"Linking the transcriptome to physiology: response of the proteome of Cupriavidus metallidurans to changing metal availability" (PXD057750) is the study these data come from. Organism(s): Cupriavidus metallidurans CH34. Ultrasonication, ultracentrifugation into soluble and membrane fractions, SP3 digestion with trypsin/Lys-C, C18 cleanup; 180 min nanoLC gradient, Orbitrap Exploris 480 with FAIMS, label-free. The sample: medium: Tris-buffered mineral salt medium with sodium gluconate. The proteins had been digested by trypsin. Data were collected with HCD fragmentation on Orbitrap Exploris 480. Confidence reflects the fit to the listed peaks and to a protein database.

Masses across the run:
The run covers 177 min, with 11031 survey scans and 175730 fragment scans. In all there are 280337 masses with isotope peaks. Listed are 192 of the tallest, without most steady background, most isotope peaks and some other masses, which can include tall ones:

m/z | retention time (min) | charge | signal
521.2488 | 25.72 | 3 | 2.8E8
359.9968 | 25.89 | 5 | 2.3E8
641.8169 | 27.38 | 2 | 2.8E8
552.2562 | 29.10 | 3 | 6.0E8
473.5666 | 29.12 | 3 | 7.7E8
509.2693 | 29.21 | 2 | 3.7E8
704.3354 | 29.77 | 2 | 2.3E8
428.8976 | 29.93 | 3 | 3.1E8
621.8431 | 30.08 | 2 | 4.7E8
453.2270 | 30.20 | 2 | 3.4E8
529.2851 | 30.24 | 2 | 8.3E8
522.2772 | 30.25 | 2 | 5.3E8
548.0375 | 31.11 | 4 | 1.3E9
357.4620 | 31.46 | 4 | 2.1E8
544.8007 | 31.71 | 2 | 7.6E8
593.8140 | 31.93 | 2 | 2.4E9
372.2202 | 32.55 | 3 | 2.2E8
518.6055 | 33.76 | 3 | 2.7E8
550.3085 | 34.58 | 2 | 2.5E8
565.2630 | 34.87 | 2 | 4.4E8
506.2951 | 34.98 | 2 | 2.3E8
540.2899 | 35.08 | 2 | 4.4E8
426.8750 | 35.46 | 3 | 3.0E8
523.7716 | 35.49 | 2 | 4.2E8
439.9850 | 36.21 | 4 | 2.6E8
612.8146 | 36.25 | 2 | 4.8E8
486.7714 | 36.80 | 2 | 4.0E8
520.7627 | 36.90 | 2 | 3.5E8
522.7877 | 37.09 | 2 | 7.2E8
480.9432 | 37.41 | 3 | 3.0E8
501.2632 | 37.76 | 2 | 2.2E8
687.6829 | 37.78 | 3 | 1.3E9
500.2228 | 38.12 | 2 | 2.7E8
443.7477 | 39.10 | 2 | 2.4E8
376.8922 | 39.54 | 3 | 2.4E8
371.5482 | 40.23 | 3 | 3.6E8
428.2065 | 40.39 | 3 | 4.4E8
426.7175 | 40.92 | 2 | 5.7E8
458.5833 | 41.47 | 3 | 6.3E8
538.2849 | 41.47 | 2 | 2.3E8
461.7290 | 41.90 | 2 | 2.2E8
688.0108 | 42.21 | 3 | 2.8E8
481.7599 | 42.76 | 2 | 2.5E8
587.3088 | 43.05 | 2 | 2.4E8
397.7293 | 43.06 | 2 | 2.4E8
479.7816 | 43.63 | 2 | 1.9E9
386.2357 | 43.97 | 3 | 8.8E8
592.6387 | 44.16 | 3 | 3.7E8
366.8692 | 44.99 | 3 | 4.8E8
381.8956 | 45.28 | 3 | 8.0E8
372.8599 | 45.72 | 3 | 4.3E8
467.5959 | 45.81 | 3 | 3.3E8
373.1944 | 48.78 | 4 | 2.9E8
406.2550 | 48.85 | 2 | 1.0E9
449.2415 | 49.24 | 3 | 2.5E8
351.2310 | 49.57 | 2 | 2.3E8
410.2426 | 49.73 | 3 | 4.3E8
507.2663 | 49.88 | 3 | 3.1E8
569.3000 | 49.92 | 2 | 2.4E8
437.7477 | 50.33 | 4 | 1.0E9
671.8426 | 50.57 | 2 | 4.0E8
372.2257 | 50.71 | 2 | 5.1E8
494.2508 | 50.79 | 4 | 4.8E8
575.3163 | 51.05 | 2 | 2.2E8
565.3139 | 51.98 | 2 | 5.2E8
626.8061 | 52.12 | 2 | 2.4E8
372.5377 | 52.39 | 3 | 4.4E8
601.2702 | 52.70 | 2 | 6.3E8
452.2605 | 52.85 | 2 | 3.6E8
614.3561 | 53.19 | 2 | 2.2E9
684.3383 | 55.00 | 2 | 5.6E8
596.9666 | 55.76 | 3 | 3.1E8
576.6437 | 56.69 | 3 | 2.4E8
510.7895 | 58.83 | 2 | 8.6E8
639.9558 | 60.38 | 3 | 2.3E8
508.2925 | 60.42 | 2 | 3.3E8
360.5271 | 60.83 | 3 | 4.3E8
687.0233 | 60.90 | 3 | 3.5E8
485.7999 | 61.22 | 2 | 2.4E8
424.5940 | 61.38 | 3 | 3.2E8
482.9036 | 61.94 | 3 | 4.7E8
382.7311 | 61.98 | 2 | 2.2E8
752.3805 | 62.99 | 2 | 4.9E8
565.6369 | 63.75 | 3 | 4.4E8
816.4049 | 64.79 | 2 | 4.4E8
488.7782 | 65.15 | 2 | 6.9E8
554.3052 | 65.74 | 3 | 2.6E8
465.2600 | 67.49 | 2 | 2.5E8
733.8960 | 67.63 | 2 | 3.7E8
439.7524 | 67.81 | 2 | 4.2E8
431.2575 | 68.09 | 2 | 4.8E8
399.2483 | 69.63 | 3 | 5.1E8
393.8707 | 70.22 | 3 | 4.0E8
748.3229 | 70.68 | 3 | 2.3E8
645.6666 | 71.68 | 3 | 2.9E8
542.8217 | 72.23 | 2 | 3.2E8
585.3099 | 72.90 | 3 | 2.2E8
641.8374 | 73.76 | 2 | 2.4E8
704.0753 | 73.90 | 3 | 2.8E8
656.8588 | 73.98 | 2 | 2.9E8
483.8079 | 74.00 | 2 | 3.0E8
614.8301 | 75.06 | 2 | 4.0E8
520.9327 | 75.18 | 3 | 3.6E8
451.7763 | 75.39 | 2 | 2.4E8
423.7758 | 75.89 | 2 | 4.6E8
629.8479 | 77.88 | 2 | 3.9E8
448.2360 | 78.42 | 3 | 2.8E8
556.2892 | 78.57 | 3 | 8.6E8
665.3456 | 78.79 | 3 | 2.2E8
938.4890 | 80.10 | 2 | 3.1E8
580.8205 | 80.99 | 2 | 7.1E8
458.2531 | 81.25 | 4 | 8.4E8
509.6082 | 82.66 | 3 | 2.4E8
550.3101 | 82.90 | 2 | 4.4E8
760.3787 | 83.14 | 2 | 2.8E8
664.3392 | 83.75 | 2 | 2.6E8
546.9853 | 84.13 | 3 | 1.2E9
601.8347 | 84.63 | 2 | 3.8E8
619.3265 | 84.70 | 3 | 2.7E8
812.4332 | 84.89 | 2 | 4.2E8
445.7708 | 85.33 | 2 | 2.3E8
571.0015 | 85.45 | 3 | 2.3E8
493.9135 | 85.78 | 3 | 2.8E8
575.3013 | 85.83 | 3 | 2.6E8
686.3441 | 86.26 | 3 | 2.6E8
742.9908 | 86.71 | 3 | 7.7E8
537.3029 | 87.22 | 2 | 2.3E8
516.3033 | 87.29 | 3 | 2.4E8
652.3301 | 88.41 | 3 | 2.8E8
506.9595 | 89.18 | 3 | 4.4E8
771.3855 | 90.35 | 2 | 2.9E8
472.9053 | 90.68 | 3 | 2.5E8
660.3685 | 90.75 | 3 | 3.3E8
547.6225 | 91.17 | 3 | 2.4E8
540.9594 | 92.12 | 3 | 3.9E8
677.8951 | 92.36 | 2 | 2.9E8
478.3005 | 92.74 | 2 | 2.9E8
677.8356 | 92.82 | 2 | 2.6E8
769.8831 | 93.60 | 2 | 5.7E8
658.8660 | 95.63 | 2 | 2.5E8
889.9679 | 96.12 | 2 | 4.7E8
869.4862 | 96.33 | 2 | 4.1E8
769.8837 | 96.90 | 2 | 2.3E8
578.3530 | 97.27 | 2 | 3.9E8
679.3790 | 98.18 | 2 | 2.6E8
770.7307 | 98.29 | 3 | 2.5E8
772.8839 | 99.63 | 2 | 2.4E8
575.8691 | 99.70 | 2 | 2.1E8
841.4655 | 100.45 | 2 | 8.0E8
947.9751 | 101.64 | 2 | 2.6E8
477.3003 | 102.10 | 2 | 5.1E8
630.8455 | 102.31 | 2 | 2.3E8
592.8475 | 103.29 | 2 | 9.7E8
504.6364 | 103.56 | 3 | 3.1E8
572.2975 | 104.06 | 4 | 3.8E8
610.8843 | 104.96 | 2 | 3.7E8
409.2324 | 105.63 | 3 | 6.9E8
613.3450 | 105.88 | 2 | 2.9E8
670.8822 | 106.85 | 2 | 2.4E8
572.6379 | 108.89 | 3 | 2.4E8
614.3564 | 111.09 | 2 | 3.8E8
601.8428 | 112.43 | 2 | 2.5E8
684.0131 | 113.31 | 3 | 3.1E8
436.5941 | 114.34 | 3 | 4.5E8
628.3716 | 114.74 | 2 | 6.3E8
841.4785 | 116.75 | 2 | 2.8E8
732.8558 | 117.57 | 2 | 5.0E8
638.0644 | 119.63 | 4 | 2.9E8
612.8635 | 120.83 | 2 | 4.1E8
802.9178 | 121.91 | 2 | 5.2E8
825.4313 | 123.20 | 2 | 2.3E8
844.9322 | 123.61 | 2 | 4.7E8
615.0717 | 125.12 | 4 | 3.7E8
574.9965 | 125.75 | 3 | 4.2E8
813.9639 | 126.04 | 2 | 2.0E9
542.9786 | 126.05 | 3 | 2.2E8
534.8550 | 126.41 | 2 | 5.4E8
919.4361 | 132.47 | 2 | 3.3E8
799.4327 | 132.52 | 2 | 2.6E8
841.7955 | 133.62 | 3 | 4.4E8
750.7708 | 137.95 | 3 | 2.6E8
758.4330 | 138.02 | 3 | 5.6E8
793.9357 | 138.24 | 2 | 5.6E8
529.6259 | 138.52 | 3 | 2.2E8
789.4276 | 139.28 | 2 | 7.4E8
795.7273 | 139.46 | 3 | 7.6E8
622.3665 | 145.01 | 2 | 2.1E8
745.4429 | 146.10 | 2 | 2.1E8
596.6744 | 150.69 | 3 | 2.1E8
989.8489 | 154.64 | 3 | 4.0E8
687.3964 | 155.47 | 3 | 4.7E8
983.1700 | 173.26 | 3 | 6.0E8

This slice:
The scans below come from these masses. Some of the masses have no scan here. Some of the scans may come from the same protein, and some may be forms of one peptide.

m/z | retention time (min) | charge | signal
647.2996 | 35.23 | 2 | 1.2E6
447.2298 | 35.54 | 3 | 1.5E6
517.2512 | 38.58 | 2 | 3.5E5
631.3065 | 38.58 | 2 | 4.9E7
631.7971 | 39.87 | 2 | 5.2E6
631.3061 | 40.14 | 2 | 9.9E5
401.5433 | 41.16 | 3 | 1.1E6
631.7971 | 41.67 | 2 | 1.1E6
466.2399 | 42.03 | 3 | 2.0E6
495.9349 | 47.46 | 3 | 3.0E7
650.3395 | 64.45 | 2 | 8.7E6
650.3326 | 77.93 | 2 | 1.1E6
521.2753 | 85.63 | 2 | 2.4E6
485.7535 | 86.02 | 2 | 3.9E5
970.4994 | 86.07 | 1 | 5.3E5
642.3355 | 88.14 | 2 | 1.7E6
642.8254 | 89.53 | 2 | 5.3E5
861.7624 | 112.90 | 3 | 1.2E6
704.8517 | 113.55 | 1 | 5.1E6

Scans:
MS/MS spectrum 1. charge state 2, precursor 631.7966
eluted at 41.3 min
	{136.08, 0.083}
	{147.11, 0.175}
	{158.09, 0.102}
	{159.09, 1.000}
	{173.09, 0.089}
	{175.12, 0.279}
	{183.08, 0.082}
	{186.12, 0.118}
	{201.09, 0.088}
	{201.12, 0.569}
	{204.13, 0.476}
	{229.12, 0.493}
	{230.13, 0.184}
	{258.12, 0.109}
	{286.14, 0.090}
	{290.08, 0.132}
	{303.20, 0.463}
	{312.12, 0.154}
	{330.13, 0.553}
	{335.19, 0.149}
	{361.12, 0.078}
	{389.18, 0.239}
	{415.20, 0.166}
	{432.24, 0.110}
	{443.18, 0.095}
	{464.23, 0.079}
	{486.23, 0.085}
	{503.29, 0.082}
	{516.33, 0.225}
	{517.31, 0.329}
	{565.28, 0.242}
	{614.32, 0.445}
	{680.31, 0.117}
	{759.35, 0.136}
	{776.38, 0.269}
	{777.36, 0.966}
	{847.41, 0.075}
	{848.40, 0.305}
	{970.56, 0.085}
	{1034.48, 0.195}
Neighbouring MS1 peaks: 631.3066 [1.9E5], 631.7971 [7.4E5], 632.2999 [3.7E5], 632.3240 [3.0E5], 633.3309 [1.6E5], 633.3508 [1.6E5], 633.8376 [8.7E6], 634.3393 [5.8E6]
Plausible peptides:
#1 VEWAPN(deam)TETSK [0.99]
Protein: Fumarate hydratase class I (fumA, Q1LL24)
Interpreted peaks: 147.11 is y1, 335.19 is y3, 464.23 is y4, 565.28 is y5, 680.31 is y6, 777.36 is y7, 389.18 is y7++, 848.40 is y8, 1034.48 is y9, 229.12 is b2, 415.20 is b3, 486.23 is b4, 759.35 is y7-H2O, 201.12 is a2, 230.13 is int WA-CO, 258.12 is int WA, 443.18 is int PN(deam)TE, 159.09 is imm. W

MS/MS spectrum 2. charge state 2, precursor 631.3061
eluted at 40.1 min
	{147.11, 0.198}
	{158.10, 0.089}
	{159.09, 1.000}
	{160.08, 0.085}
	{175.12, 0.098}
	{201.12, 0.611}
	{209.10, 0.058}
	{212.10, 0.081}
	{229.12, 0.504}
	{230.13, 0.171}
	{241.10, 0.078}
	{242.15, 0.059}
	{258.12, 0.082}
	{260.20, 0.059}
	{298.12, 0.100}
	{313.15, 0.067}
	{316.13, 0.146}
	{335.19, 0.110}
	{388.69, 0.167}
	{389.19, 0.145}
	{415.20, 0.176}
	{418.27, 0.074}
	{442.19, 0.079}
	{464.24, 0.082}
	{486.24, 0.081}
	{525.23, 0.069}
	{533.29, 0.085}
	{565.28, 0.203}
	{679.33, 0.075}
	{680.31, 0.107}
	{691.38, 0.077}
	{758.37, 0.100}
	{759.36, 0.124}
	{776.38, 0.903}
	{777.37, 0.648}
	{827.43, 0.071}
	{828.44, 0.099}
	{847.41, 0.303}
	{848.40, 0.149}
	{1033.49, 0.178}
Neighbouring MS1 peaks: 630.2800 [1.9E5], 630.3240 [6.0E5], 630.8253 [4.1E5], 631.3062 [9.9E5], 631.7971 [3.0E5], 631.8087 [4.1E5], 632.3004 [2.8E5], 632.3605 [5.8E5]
Compared with scan 1, this peptide measures about 0.98 Da lighter. Recurring here: that scan's b2, b3, b4, y1, y3, y4 and y5. Shifted by that mass, divided by the ion's charge: scan 1's y6 to 679.33, y7 to 776.38, y7++ to 388.69, y8 to 847.41, y9 to 1033.49.
Plausible peptides:
#1 VEWAPNTETSK [0.99]
Protein: Fumarate hydratase class I (fumA, Q1LL24)
Interpreted peaks: 147.11 is y1, 335.19 is y3, 464.24 is y4, 565.28 is y5, 679.33 is y6, 776.38 is y7, 388.69 is y7++, 847.41 is y8, 1033.49 is y9, 229.12 is b2, 415.20 is b3, 486.24 is b4, 758.37 is y7-H2O, 759.36 is y7-NH3, 680.31 is b6-NH3, 201.12 is a2, 212.10 is int PN, 230.13 is int WA-CO, 258.12 is int WA, 313.15 is int PNT, 442.19 is int PNTE, 159.09 is imm. W

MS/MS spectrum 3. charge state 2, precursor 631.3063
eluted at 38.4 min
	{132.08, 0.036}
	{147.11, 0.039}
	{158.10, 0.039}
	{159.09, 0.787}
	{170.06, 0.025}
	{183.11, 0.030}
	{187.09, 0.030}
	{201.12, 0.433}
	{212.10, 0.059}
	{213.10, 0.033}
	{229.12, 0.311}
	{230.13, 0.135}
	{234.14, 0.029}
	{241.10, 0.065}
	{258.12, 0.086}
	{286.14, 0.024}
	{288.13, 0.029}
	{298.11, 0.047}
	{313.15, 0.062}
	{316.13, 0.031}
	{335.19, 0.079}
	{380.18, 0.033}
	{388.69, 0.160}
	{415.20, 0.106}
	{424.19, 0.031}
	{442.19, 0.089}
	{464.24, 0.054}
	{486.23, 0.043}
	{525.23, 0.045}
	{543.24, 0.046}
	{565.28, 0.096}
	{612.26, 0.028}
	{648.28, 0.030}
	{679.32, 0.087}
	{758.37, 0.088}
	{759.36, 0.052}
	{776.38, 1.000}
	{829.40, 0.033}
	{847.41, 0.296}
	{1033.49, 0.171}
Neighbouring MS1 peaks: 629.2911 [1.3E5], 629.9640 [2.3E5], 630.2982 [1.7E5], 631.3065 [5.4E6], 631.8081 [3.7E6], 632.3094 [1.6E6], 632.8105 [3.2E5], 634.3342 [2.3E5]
The same precursor as scan 2, but 2 min earlier. Shared peaks include scan 2's y3, y4, y5, y6, y7, y7++, y8 and y9.
Plausible peptides:
#1 VEWAPNTETSK [0.99]
Protein: Fumarate hydratase class I (fumA, Q1LL24)
Interpreted peaks: 147.11 is y1, 234.14 is y2, 335.19 is y3, 464.24 is y4, 565.28 is y5, 679.32 is y6, 776.38 is y7, 388.69 is y7++, 847.41 is y8, 1033.49 is y9, 229.12 is b2, 415.20 is b3, 486.23 is b4, 758.37 is y7-H2O, 759.36 is y7-NH3, 380.18 is y7-NH3++, 829.40 is y8-H2O, 201.12 is a2, 212.10 is int PN, 230.13 is int WA-CO, 258.12 is int WA, 288.13 is int EW-CO, 313.15 is int PNT, 316.13 is int EW, 442.19 is int PNTE, 543.24 is int PNTET, 159.09 is imm. W

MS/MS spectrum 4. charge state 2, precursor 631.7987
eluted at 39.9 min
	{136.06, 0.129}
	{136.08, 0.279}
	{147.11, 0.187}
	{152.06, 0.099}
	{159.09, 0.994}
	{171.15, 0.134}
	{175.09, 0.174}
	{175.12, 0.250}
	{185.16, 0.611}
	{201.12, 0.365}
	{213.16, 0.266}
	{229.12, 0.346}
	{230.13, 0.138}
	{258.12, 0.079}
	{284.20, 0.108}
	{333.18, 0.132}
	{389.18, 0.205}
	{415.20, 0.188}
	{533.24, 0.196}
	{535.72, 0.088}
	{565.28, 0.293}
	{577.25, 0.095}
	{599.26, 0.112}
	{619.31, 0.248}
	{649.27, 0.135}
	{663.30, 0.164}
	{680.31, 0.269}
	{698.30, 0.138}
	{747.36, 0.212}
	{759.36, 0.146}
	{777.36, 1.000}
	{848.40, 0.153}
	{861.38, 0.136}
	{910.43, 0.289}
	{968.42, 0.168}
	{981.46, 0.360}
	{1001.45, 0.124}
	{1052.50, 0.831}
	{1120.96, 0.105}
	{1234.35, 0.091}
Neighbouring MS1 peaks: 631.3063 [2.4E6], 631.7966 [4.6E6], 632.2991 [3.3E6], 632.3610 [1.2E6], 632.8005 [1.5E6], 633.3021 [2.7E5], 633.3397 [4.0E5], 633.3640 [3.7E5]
The same precursor as scan 1. Recurring here: scan 1's b2, b3, y1, y5, y6, y7, y7++ and y8.
Plausible peptides:
#1 VEWAPN(deam)TETSK [0.99]
Protein: Fumarate hydratase class I (fumA, Q1LL24)
Interpreted peaks: 147.11 is y1, 565.28 is y5, 680.31 is y6, 777.36 is y7, 389.18 is y7++, 848.40 is y8, 229.12 is b2, 415.20 is b3, 201.12 is a2, 159.09 is imm. W

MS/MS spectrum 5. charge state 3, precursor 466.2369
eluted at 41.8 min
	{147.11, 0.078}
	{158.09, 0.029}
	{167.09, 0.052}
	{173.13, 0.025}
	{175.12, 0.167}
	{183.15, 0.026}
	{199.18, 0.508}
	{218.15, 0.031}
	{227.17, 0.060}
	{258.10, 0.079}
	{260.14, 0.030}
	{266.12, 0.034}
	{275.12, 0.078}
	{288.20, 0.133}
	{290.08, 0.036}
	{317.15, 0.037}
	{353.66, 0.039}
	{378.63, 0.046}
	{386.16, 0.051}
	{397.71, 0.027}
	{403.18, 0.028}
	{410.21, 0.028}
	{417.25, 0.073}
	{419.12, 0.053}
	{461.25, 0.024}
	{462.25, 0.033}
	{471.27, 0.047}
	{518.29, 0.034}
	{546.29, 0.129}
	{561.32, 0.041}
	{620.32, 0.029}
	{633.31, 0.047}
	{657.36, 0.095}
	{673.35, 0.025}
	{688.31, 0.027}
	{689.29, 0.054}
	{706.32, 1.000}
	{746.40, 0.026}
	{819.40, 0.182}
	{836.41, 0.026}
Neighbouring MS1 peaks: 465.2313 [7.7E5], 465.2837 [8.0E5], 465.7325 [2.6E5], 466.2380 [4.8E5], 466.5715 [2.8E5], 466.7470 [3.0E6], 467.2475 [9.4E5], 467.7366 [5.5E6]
Plausible peptides:
#1 H(cam)AHFTLDGSGVAK [0.20]
#2 (cam)-HAHFTLDGSGVAK [0.15]
Protein: Fumarate hydratase class I (fumA, Q1LL24), if the peptide is right
Interpreted peaks (top candidate): 147.11 is y1, 218.15 is y2, 518.29 is y6, 746.40 is y8, 266.12 is b2, 403.18 is b3, 317.15 is b5-H2O++, 167.09 is a1

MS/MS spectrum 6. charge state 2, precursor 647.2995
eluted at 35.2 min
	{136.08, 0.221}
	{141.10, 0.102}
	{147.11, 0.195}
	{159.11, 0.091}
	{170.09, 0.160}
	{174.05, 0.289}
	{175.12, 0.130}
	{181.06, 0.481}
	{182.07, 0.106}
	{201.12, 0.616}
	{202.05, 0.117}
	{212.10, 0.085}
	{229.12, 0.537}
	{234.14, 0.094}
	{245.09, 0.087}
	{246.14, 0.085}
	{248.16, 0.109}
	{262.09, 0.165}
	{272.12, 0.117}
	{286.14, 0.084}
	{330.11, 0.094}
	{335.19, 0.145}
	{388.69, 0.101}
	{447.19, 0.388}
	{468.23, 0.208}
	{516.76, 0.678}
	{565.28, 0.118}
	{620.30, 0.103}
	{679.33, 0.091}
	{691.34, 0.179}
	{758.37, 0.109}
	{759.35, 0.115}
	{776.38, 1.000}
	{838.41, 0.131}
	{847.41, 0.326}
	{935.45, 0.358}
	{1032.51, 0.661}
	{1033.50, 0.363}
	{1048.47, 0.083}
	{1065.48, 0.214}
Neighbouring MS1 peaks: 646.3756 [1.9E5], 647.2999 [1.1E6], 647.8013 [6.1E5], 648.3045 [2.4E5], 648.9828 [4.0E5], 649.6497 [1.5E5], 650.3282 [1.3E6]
Against scan 3, the neutral mass is about 31.99 Da heavier. Recurring here: that scan's y1, y2, y3, y5, y6, y7, y7++ and y8. Shifted by that mass: that scan's b3 to 447.19, y9 to 1065.48.
Plausible peptides:
#1 VEW(diox)APNTETSK [0.90]
Protein: Fumarate hydratase class I (fumA, Q1LL24)
Interpreted peaks: 147.11 is y1, 234.14 is y2, 335.19 is y3, 565.28 is y5, 679.33 is y6, 776.38 is y7, 388.69 is y7++, 847.41 is y8, 1065.48 is y9, 229.12 is b2, 447.19 is b3, 758.37 is y7-H2O, 759.35 is y7-NH3, 1048.47 is y9-NH3, 201.12 is a2, 212.10 is int PN

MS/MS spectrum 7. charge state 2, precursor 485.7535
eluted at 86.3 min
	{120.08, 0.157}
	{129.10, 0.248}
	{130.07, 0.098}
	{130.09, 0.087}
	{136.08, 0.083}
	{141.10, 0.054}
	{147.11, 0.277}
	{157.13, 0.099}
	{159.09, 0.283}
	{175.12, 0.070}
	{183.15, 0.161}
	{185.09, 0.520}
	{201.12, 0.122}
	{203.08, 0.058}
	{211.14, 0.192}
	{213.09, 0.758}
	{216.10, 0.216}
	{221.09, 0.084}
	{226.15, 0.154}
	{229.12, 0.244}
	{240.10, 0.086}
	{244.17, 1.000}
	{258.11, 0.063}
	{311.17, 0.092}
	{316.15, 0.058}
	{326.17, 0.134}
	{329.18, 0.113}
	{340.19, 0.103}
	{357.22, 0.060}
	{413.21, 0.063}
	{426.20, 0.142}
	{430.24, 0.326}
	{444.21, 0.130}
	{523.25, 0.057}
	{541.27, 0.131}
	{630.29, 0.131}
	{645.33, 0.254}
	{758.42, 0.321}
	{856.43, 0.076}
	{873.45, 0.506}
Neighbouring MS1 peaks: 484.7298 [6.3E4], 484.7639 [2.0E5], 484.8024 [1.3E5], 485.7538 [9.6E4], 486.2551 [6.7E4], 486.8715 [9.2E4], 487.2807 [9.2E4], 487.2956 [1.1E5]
Plausible peptides:
#1 PDLSQWPK [0.99]
Protein: Fumarate hydratase class I (fumA, Q1LL24)
Interpreted peaks: 147.11 is y1, 244.17 is y2, 430.24 is y3, 645.33 is y5, 758.42 is y6, 873.45 is y7, 213.09 is b2, 326.17 is b3, 129.10 is y1-H2O, 130.09 is y1-NH3, 226.15 is y2-H2O, 413.21 is y3-NH3, 523.25 is b5-H2O, 185.09 is a2, 201.12 is int LS, 216.10 is int SQ, 229.12 is int DL, 311.17 is int LSQ-H2O, 316.15 is int DLS, 329.18 is int LSQ, 444.21 is int DLSQ, 159.09 is imm. W

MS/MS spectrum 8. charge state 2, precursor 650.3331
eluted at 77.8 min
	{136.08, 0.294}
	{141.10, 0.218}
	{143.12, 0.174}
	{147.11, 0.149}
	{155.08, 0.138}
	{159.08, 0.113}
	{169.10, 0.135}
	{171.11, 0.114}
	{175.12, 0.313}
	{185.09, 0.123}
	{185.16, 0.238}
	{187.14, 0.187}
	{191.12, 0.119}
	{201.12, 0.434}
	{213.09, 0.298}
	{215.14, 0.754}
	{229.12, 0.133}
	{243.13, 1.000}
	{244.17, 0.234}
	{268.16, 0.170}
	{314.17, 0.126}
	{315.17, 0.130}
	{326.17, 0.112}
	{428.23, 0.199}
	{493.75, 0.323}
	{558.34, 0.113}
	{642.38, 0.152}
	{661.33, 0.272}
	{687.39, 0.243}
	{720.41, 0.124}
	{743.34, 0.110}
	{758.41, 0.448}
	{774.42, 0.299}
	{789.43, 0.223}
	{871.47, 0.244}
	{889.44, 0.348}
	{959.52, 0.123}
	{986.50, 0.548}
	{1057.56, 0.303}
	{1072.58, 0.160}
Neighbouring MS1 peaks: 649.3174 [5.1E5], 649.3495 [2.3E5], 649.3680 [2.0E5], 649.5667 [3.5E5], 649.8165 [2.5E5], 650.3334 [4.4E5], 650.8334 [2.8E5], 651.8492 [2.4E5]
Plausible peptides:
#1 LEAPDLSQW(ox)PK [0.70]
Protein: Fumarate hydratase class I (fumA, Q1LL24), if the peptide is right
Interpreted peaks: 147.11 is y1, 244.17 is y2, 661.33 is y5, 774.42 is y6, 889.44 is y7, 986.50 is y8, 493.75 is y8++, 243.13 is b2, 314.17 is b3, 428.23 is y3-H2O, 215.14 is a2, 141.10 is int AP-CO, 169.10 is int AP, 185.09 is int PD-CO, 201.12 is int LS, 213.09 is int PD, 229.12 is int DL, 326.17 is int PDL, 743.34 is int PDLSQW(ox)

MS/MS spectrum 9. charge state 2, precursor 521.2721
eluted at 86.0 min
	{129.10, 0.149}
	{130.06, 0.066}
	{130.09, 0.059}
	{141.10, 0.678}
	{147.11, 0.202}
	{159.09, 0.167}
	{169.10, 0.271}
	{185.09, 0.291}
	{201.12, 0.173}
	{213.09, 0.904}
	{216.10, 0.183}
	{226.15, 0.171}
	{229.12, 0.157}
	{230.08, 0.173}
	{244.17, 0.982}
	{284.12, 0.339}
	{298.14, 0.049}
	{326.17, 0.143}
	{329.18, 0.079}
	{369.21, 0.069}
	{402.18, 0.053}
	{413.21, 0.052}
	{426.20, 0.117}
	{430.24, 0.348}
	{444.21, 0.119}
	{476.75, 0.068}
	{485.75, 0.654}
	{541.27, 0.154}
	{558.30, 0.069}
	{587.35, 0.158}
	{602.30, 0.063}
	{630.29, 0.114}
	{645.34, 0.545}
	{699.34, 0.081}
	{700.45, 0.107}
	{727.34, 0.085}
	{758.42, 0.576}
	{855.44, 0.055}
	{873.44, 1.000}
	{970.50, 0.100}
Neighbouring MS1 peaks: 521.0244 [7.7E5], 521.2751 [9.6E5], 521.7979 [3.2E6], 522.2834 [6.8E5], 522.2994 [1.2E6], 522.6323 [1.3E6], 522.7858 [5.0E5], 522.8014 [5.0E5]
Against scan 7, the neutral mass is about 71.04 Da heavier. The peaks in common include scan 7's y1, y2, y3, y5, y6 and y7. Shifted by that mass: scan 7's b2 to 284.12 (b3 here).
Plausible peptides:
#1 APDLSQWPK [0.99]
Protein: Fumarate hydratase class I (fumA, Q1LL24)
Interpreted peaks: 147.11 is y1, 244.17 is y2, 430.24 is y3, 558.30 is y4, 645.34 is y5, 758.42 is y6, 873.44 is y7, 970.50 is y8, 485.75 is y8++, 169.10 is b2, 284.12 is b3, 129.10 is y1-H2O, 130.09 is y1-NH3, 226.15 is y2-H2O, 476.75 is y8-H2O++, 141.10 is a2, 185.09 is int PD-CO, 201.12 is int LS, 213.09 is int PD, 216.10 is int SQ, 229.12 is int DL, 326.17 is int PDL, 329.18 is int LSQ, 402.18 is int SQW, 444.21 is int DLSQ, 727.34 is int PDLSQW, 159.09 is imm. W

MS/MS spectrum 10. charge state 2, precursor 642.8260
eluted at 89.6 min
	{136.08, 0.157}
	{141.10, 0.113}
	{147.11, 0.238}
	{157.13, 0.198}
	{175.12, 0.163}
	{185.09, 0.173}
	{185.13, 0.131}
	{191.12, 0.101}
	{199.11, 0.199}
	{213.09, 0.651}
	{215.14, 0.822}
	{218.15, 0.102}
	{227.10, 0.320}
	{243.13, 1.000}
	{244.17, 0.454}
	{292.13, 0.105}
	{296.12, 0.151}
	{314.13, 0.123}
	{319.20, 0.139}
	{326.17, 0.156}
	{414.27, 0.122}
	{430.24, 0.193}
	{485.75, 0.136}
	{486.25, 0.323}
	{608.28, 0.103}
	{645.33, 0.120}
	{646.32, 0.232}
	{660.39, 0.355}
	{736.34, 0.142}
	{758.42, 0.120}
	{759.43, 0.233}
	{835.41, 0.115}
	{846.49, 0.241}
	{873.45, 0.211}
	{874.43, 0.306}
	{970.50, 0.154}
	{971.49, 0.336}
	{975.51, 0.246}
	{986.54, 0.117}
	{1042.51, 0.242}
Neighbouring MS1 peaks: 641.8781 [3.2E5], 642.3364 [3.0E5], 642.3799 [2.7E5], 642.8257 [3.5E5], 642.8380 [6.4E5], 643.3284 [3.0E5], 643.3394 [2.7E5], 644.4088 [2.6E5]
Compared with scan 9, the neutral mass is about 243.11 Da heavier. The peaks in common include scan 9's y1, y2 and y3.
Plausible peptides:
#1 LEAPDLSQ(deam)WPK [0.55]
Protein: Fumarate hydratase class I (fumA, Q1LL24), if the peptide is right
Interpreted peaks: 147.11 is y1, 244.17 is y2, 430.24 is y3, 646.32 is y5, 874.43 is y7, 971.49 is y8, 486.25 is y8++, 1042.51 is y9, 243.13 is b2, 215.14 is a2, 185.09 is int PD-CO, 213.09 is int PD, 326.17 is int PDL

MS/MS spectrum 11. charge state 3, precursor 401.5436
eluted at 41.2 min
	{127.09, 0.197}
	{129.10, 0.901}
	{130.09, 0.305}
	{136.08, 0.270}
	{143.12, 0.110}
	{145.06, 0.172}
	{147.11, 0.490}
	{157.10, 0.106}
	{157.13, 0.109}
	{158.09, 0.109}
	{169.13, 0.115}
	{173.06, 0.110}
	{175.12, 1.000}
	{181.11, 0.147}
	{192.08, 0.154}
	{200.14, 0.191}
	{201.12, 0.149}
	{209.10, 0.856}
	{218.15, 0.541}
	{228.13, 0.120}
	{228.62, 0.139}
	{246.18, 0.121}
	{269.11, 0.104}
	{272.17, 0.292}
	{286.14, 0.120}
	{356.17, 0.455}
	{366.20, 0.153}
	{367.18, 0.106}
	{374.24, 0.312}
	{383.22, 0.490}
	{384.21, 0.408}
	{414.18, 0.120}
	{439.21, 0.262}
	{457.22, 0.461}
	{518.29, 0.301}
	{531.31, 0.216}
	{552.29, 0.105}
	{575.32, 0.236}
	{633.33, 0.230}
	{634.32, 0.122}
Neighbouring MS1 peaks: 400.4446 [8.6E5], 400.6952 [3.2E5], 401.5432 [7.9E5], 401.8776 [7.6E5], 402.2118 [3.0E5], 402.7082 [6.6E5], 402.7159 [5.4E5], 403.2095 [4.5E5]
Plausible peptides:
#1 AHFTLDGSGVAK [0.99]
Protein: Fumarate hydratase class I (fumA, Q1LL24)
Interpreted peaks: 147.11 is y1, 218.15 is y2, 374.24 is y4, 518.29 is y6, 633.33 is y7, 209.10 is b2, 356.17 is b3, 457.22 is b4, 129.10 is y1-H2O, 130.09 is y1-NH3, 200.14 is y2-H2O, 201.12 is y2-NH3, 439.21 is b4-H2O, 552.29 is b5-H2O, 181.11 is a2, 145.06 is int GS, 157.10 is int GV, 173.06 is int DG, 228.13 is int GVA, 286.14 is int LDG

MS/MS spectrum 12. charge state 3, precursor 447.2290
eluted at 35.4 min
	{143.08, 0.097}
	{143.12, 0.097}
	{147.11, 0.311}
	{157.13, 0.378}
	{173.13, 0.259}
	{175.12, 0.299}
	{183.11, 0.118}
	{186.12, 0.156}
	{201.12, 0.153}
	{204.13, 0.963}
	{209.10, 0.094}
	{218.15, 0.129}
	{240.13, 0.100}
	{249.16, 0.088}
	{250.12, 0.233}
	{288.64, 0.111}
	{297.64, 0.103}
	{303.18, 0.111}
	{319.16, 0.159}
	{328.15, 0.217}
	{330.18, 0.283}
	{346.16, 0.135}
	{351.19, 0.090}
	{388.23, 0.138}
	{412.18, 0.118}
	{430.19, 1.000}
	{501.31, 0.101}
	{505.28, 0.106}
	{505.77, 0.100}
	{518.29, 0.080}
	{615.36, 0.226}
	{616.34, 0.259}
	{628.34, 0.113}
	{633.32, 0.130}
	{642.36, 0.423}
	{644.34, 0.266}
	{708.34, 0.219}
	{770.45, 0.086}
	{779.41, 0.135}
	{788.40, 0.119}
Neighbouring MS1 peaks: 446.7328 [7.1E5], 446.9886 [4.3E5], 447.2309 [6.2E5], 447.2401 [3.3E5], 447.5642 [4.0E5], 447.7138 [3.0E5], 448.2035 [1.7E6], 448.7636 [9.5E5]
Compared with scan 11, the neutral mass is about 137.06 Da heavier. Recurring here: that scan's y1, y2, y6 and y7. Shifted by that mass: that scan's b2 to 346.16 (b3 here).
Plausible peptides:
#1 HAHFTLDGSGVAK [0.99]
Protein: Fumarate hydratase class I (fumA, Q1LL24)
Interpreted peaks: 147.11 is y1, 218.15 is y2, 518.29 is y6, 633.32 is y7, 209.10 is b2, 346.16 is b3, 297.64 is b5++, 201.12 is y2-NH3, 328.15 is b3-H2O, 288.64 is b5-H2O++

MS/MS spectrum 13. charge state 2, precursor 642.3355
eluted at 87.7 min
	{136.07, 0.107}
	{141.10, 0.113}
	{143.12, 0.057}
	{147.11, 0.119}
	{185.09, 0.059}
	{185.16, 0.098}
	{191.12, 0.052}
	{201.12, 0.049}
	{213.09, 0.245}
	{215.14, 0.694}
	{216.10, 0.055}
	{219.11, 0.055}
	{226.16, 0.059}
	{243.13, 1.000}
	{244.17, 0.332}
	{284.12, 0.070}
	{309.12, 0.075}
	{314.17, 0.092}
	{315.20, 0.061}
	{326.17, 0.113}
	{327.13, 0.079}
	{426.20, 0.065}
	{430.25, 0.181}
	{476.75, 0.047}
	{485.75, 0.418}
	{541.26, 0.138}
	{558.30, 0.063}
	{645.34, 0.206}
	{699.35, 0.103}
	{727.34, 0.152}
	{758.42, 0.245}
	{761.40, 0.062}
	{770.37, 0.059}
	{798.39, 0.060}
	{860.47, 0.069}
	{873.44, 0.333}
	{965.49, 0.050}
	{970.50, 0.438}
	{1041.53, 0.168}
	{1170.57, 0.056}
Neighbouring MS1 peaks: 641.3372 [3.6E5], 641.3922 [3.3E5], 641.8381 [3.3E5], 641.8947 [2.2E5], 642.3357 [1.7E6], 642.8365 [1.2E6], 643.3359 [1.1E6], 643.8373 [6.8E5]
Relative to scan 9, the neutral mass is about 242.13 Da heavier. Recurring here: that scan's y2, y3, y4, y5, y6, y7, y8 and y8++.
Plausible peptides:
#1 LEAPDLSQWPK [0.99]
Protein: Fumarate hydratase class I (fumA, Q1LL24)
Interpreted peaks: 147.11 is y1, 244.17 is y2, 430.25 is y3, 558.30 is y4, 645.34 is y5, 758.42 is y6, 873.44 is y7, 970.50 is y8, 485.75 is y8++, 1041.53 is y9, 1170.57 is y10, 243.13 is b2, 314.17 is b3, 226.16 is y2-H2O, 476.75 is y8-H2O++, 215.14 is a2, 185.09 is int PD-CO, 201.12 is int LS, 213.09 is int PD, 216.10 is int SQ, 284.12 is int APD, 326.17 is int PDL, 541.26 is int PDLSQ, 727.34 is int PDLSQW

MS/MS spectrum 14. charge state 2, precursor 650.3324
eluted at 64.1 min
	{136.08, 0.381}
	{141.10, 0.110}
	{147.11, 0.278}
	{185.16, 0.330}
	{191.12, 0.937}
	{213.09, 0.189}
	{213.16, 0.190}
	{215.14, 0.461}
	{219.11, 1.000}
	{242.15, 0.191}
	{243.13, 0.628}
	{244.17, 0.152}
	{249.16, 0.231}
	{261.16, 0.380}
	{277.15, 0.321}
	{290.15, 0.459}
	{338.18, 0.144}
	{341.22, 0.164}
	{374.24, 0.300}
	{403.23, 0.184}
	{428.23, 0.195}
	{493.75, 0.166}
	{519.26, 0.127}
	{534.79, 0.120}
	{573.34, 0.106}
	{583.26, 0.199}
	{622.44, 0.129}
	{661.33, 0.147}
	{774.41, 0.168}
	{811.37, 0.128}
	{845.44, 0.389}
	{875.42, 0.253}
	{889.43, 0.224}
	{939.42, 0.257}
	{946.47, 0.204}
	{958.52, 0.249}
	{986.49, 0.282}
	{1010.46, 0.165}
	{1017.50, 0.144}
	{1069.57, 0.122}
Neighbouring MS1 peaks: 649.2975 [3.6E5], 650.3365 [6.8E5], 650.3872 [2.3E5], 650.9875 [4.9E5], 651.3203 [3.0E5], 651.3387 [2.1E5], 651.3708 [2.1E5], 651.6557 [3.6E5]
Compared with scan 13, this peptide measures about 15.99 Da heavier. Recurring here: scan 13's b2, y1 and y2. Shifted by that mass, divided by the ion's charge: scan 13's y5 to 661.33, y6 to 774.41, y7 to 889.43, y8 to 986.49, y8++ to 493.75.
Plausible peptides:
#1 LEAPDLSQW(ox)PK [0.70]
Protein: Fumarate hydratase class I (fumA, Q1LL24), if the peptide is right
Interpreted peaks: 147.11 is y1, 244.17 is y2, 661.33 is y5, 774.41 is y6, 889.43 is y7, 986.49 is y8, 493.75 is y8++, 243.13 is b2, 428.23 is y3-H2O, 215.14 is a2

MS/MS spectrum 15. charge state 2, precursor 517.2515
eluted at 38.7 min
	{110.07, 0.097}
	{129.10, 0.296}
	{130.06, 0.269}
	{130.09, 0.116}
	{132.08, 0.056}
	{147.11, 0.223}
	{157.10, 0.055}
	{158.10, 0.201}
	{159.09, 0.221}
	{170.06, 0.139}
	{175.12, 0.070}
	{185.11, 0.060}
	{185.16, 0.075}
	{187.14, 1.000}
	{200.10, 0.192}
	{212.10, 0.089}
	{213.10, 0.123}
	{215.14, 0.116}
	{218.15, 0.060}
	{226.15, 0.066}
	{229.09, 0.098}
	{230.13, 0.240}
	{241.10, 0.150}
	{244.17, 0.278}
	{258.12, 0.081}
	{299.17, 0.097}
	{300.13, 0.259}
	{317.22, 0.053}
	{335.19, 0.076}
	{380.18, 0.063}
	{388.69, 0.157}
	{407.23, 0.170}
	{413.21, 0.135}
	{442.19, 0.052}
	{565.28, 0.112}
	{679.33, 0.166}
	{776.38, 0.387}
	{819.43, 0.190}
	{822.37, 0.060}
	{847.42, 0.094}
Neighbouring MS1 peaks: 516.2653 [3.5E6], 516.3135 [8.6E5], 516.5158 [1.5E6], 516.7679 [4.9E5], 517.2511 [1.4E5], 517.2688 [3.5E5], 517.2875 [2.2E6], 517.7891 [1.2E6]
Relative to scan 2, this peptide measures about 228.11 Da lighter. The peaks in common include that scan's y1, y3, y5, y6, y7, y7++ and y8. Shifted by that mass: that scan's b4 to 258.12 (b2 here).
Plausible peptides:
#1 WAPNTETSK [0.99]
Protein: Fumarate hydratase class I (fumA, Q1LL24)
Interpreted peaks: 147.11 is y1, 335.19 is y3, 565.28 is y5, 679.33 is y6, 776.38 is y7, 388.69 is y7++, 847.42 is y8, 258.12 is b2, 129.10 is y1-H2O, 130.09 is y1-NH3, 380.18 is y7-NH3++, 230.13 is a2, 442.19 is int PNTE, 159.09 is imm. W

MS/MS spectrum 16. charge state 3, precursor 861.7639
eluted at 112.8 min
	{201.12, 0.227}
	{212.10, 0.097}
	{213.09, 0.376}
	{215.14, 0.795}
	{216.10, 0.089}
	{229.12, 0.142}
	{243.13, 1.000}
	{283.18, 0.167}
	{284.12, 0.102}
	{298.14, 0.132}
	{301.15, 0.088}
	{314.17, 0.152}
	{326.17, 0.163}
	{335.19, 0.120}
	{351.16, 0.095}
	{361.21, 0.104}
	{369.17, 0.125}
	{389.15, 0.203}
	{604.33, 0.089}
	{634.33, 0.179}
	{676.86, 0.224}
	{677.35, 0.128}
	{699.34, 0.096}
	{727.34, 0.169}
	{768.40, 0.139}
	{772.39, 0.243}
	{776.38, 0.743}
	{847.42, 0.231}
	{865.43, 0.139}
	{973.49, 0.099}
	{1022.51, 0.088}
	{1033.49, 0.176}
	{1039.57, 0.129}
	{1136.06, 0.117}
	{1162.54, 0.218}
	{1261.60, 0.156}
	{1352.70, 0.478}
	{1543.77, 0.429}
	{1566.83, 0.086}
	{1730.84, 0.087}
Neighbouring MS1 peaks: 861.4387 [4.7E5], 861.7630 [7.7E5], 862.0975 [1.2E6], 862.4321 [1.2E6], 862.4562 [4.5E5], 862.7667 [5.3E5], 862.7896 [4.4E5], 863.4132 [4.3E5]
Plausible peptides:
#1 LEAPDLSQWPK(cam)VEWAPNTETSK [0.40]
Protein: Fumarate hydratase class I (fumA, Q1LL24), if the peptide is right
Interpreted peaks: 335.19 is y3, 776.38 is y7, 847.42 is y8, 1033.49 is y9, 1162.54 is y10, 1261.60 is y11, 1543.77 is y13, 772.39 is y13++, 865.43 is y14++, 243.13 is b2, 314.17 is b3, 215.14 is a2, 201.12 is int LS, 212.10 is int PN, 213.09 is int PD, 216.10 is int SQ, 229.12 is int DL, 283.18 is int PK(cam), 284.12 is int APD, 298.14 is int EAP, 727.34 is int PDLSQW, 768.40 is int PK(cam)VEWA

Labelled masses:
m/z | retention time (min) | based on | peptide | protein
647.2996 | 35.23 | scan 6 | VEW(diox)APNTETSK | fumA
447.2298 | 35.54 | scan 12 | HAHFTLDGSGVAK | fumA
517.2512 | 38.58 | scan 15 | WAPNTETSK | fumA
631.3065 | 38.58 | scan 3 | VEWAPNTETSK | fumA
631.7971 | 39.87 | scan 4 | VEWAPN(deam)TETSK | fumA
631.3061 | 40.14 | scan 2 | VEWAPNTETSK | fumA
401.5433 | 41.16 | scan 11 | AHFTLDGSGVAK | fumA
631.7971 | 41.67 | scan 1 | VEWAPN(deam)TETSK | fumA
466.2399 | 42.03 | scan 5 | H(cam)AHFTLDGSGVAK (only a guess) | fumA, if the peptide is right
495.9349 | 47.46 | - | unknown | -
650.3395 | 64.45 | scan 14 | LEAPDLSQW(ox)PK (uncertain) | fumA, if the peptide is right
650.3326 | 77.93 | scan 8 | LEAPDLSQW(ox)PK (uncertain) | fumA, if the peptide is right
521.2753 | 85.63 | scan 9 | APDLSQWPK | fumA
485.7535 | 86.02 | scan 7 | PDLSQWPK | fumA
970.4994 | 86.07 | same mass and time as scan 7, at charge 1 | PDLSQWPK | fumA
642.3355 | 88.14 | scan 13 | LEAPDLSQWPK | fumA
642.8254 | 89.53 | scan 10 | LEAPDLSQ(deam)WPK (uncertain) | fumA, if the peptide is right
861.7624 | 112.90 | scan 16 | LEAPDLSQWPK(cam)VEWAPNTETSK (only a guess) | fumA, if the peptide is right
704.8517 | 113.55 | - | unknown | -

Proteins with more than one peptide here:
- Scans 1, 2, 3, 4, 6, 7, 9, 11, 12, 13 and 15: 7 peptides of Fumarate hydratase class I (fumA, Q1LL24). These scans cover residues 296-330 of its 521 residues. Scans 5, 8, 10, 14 and 16 may belong here too.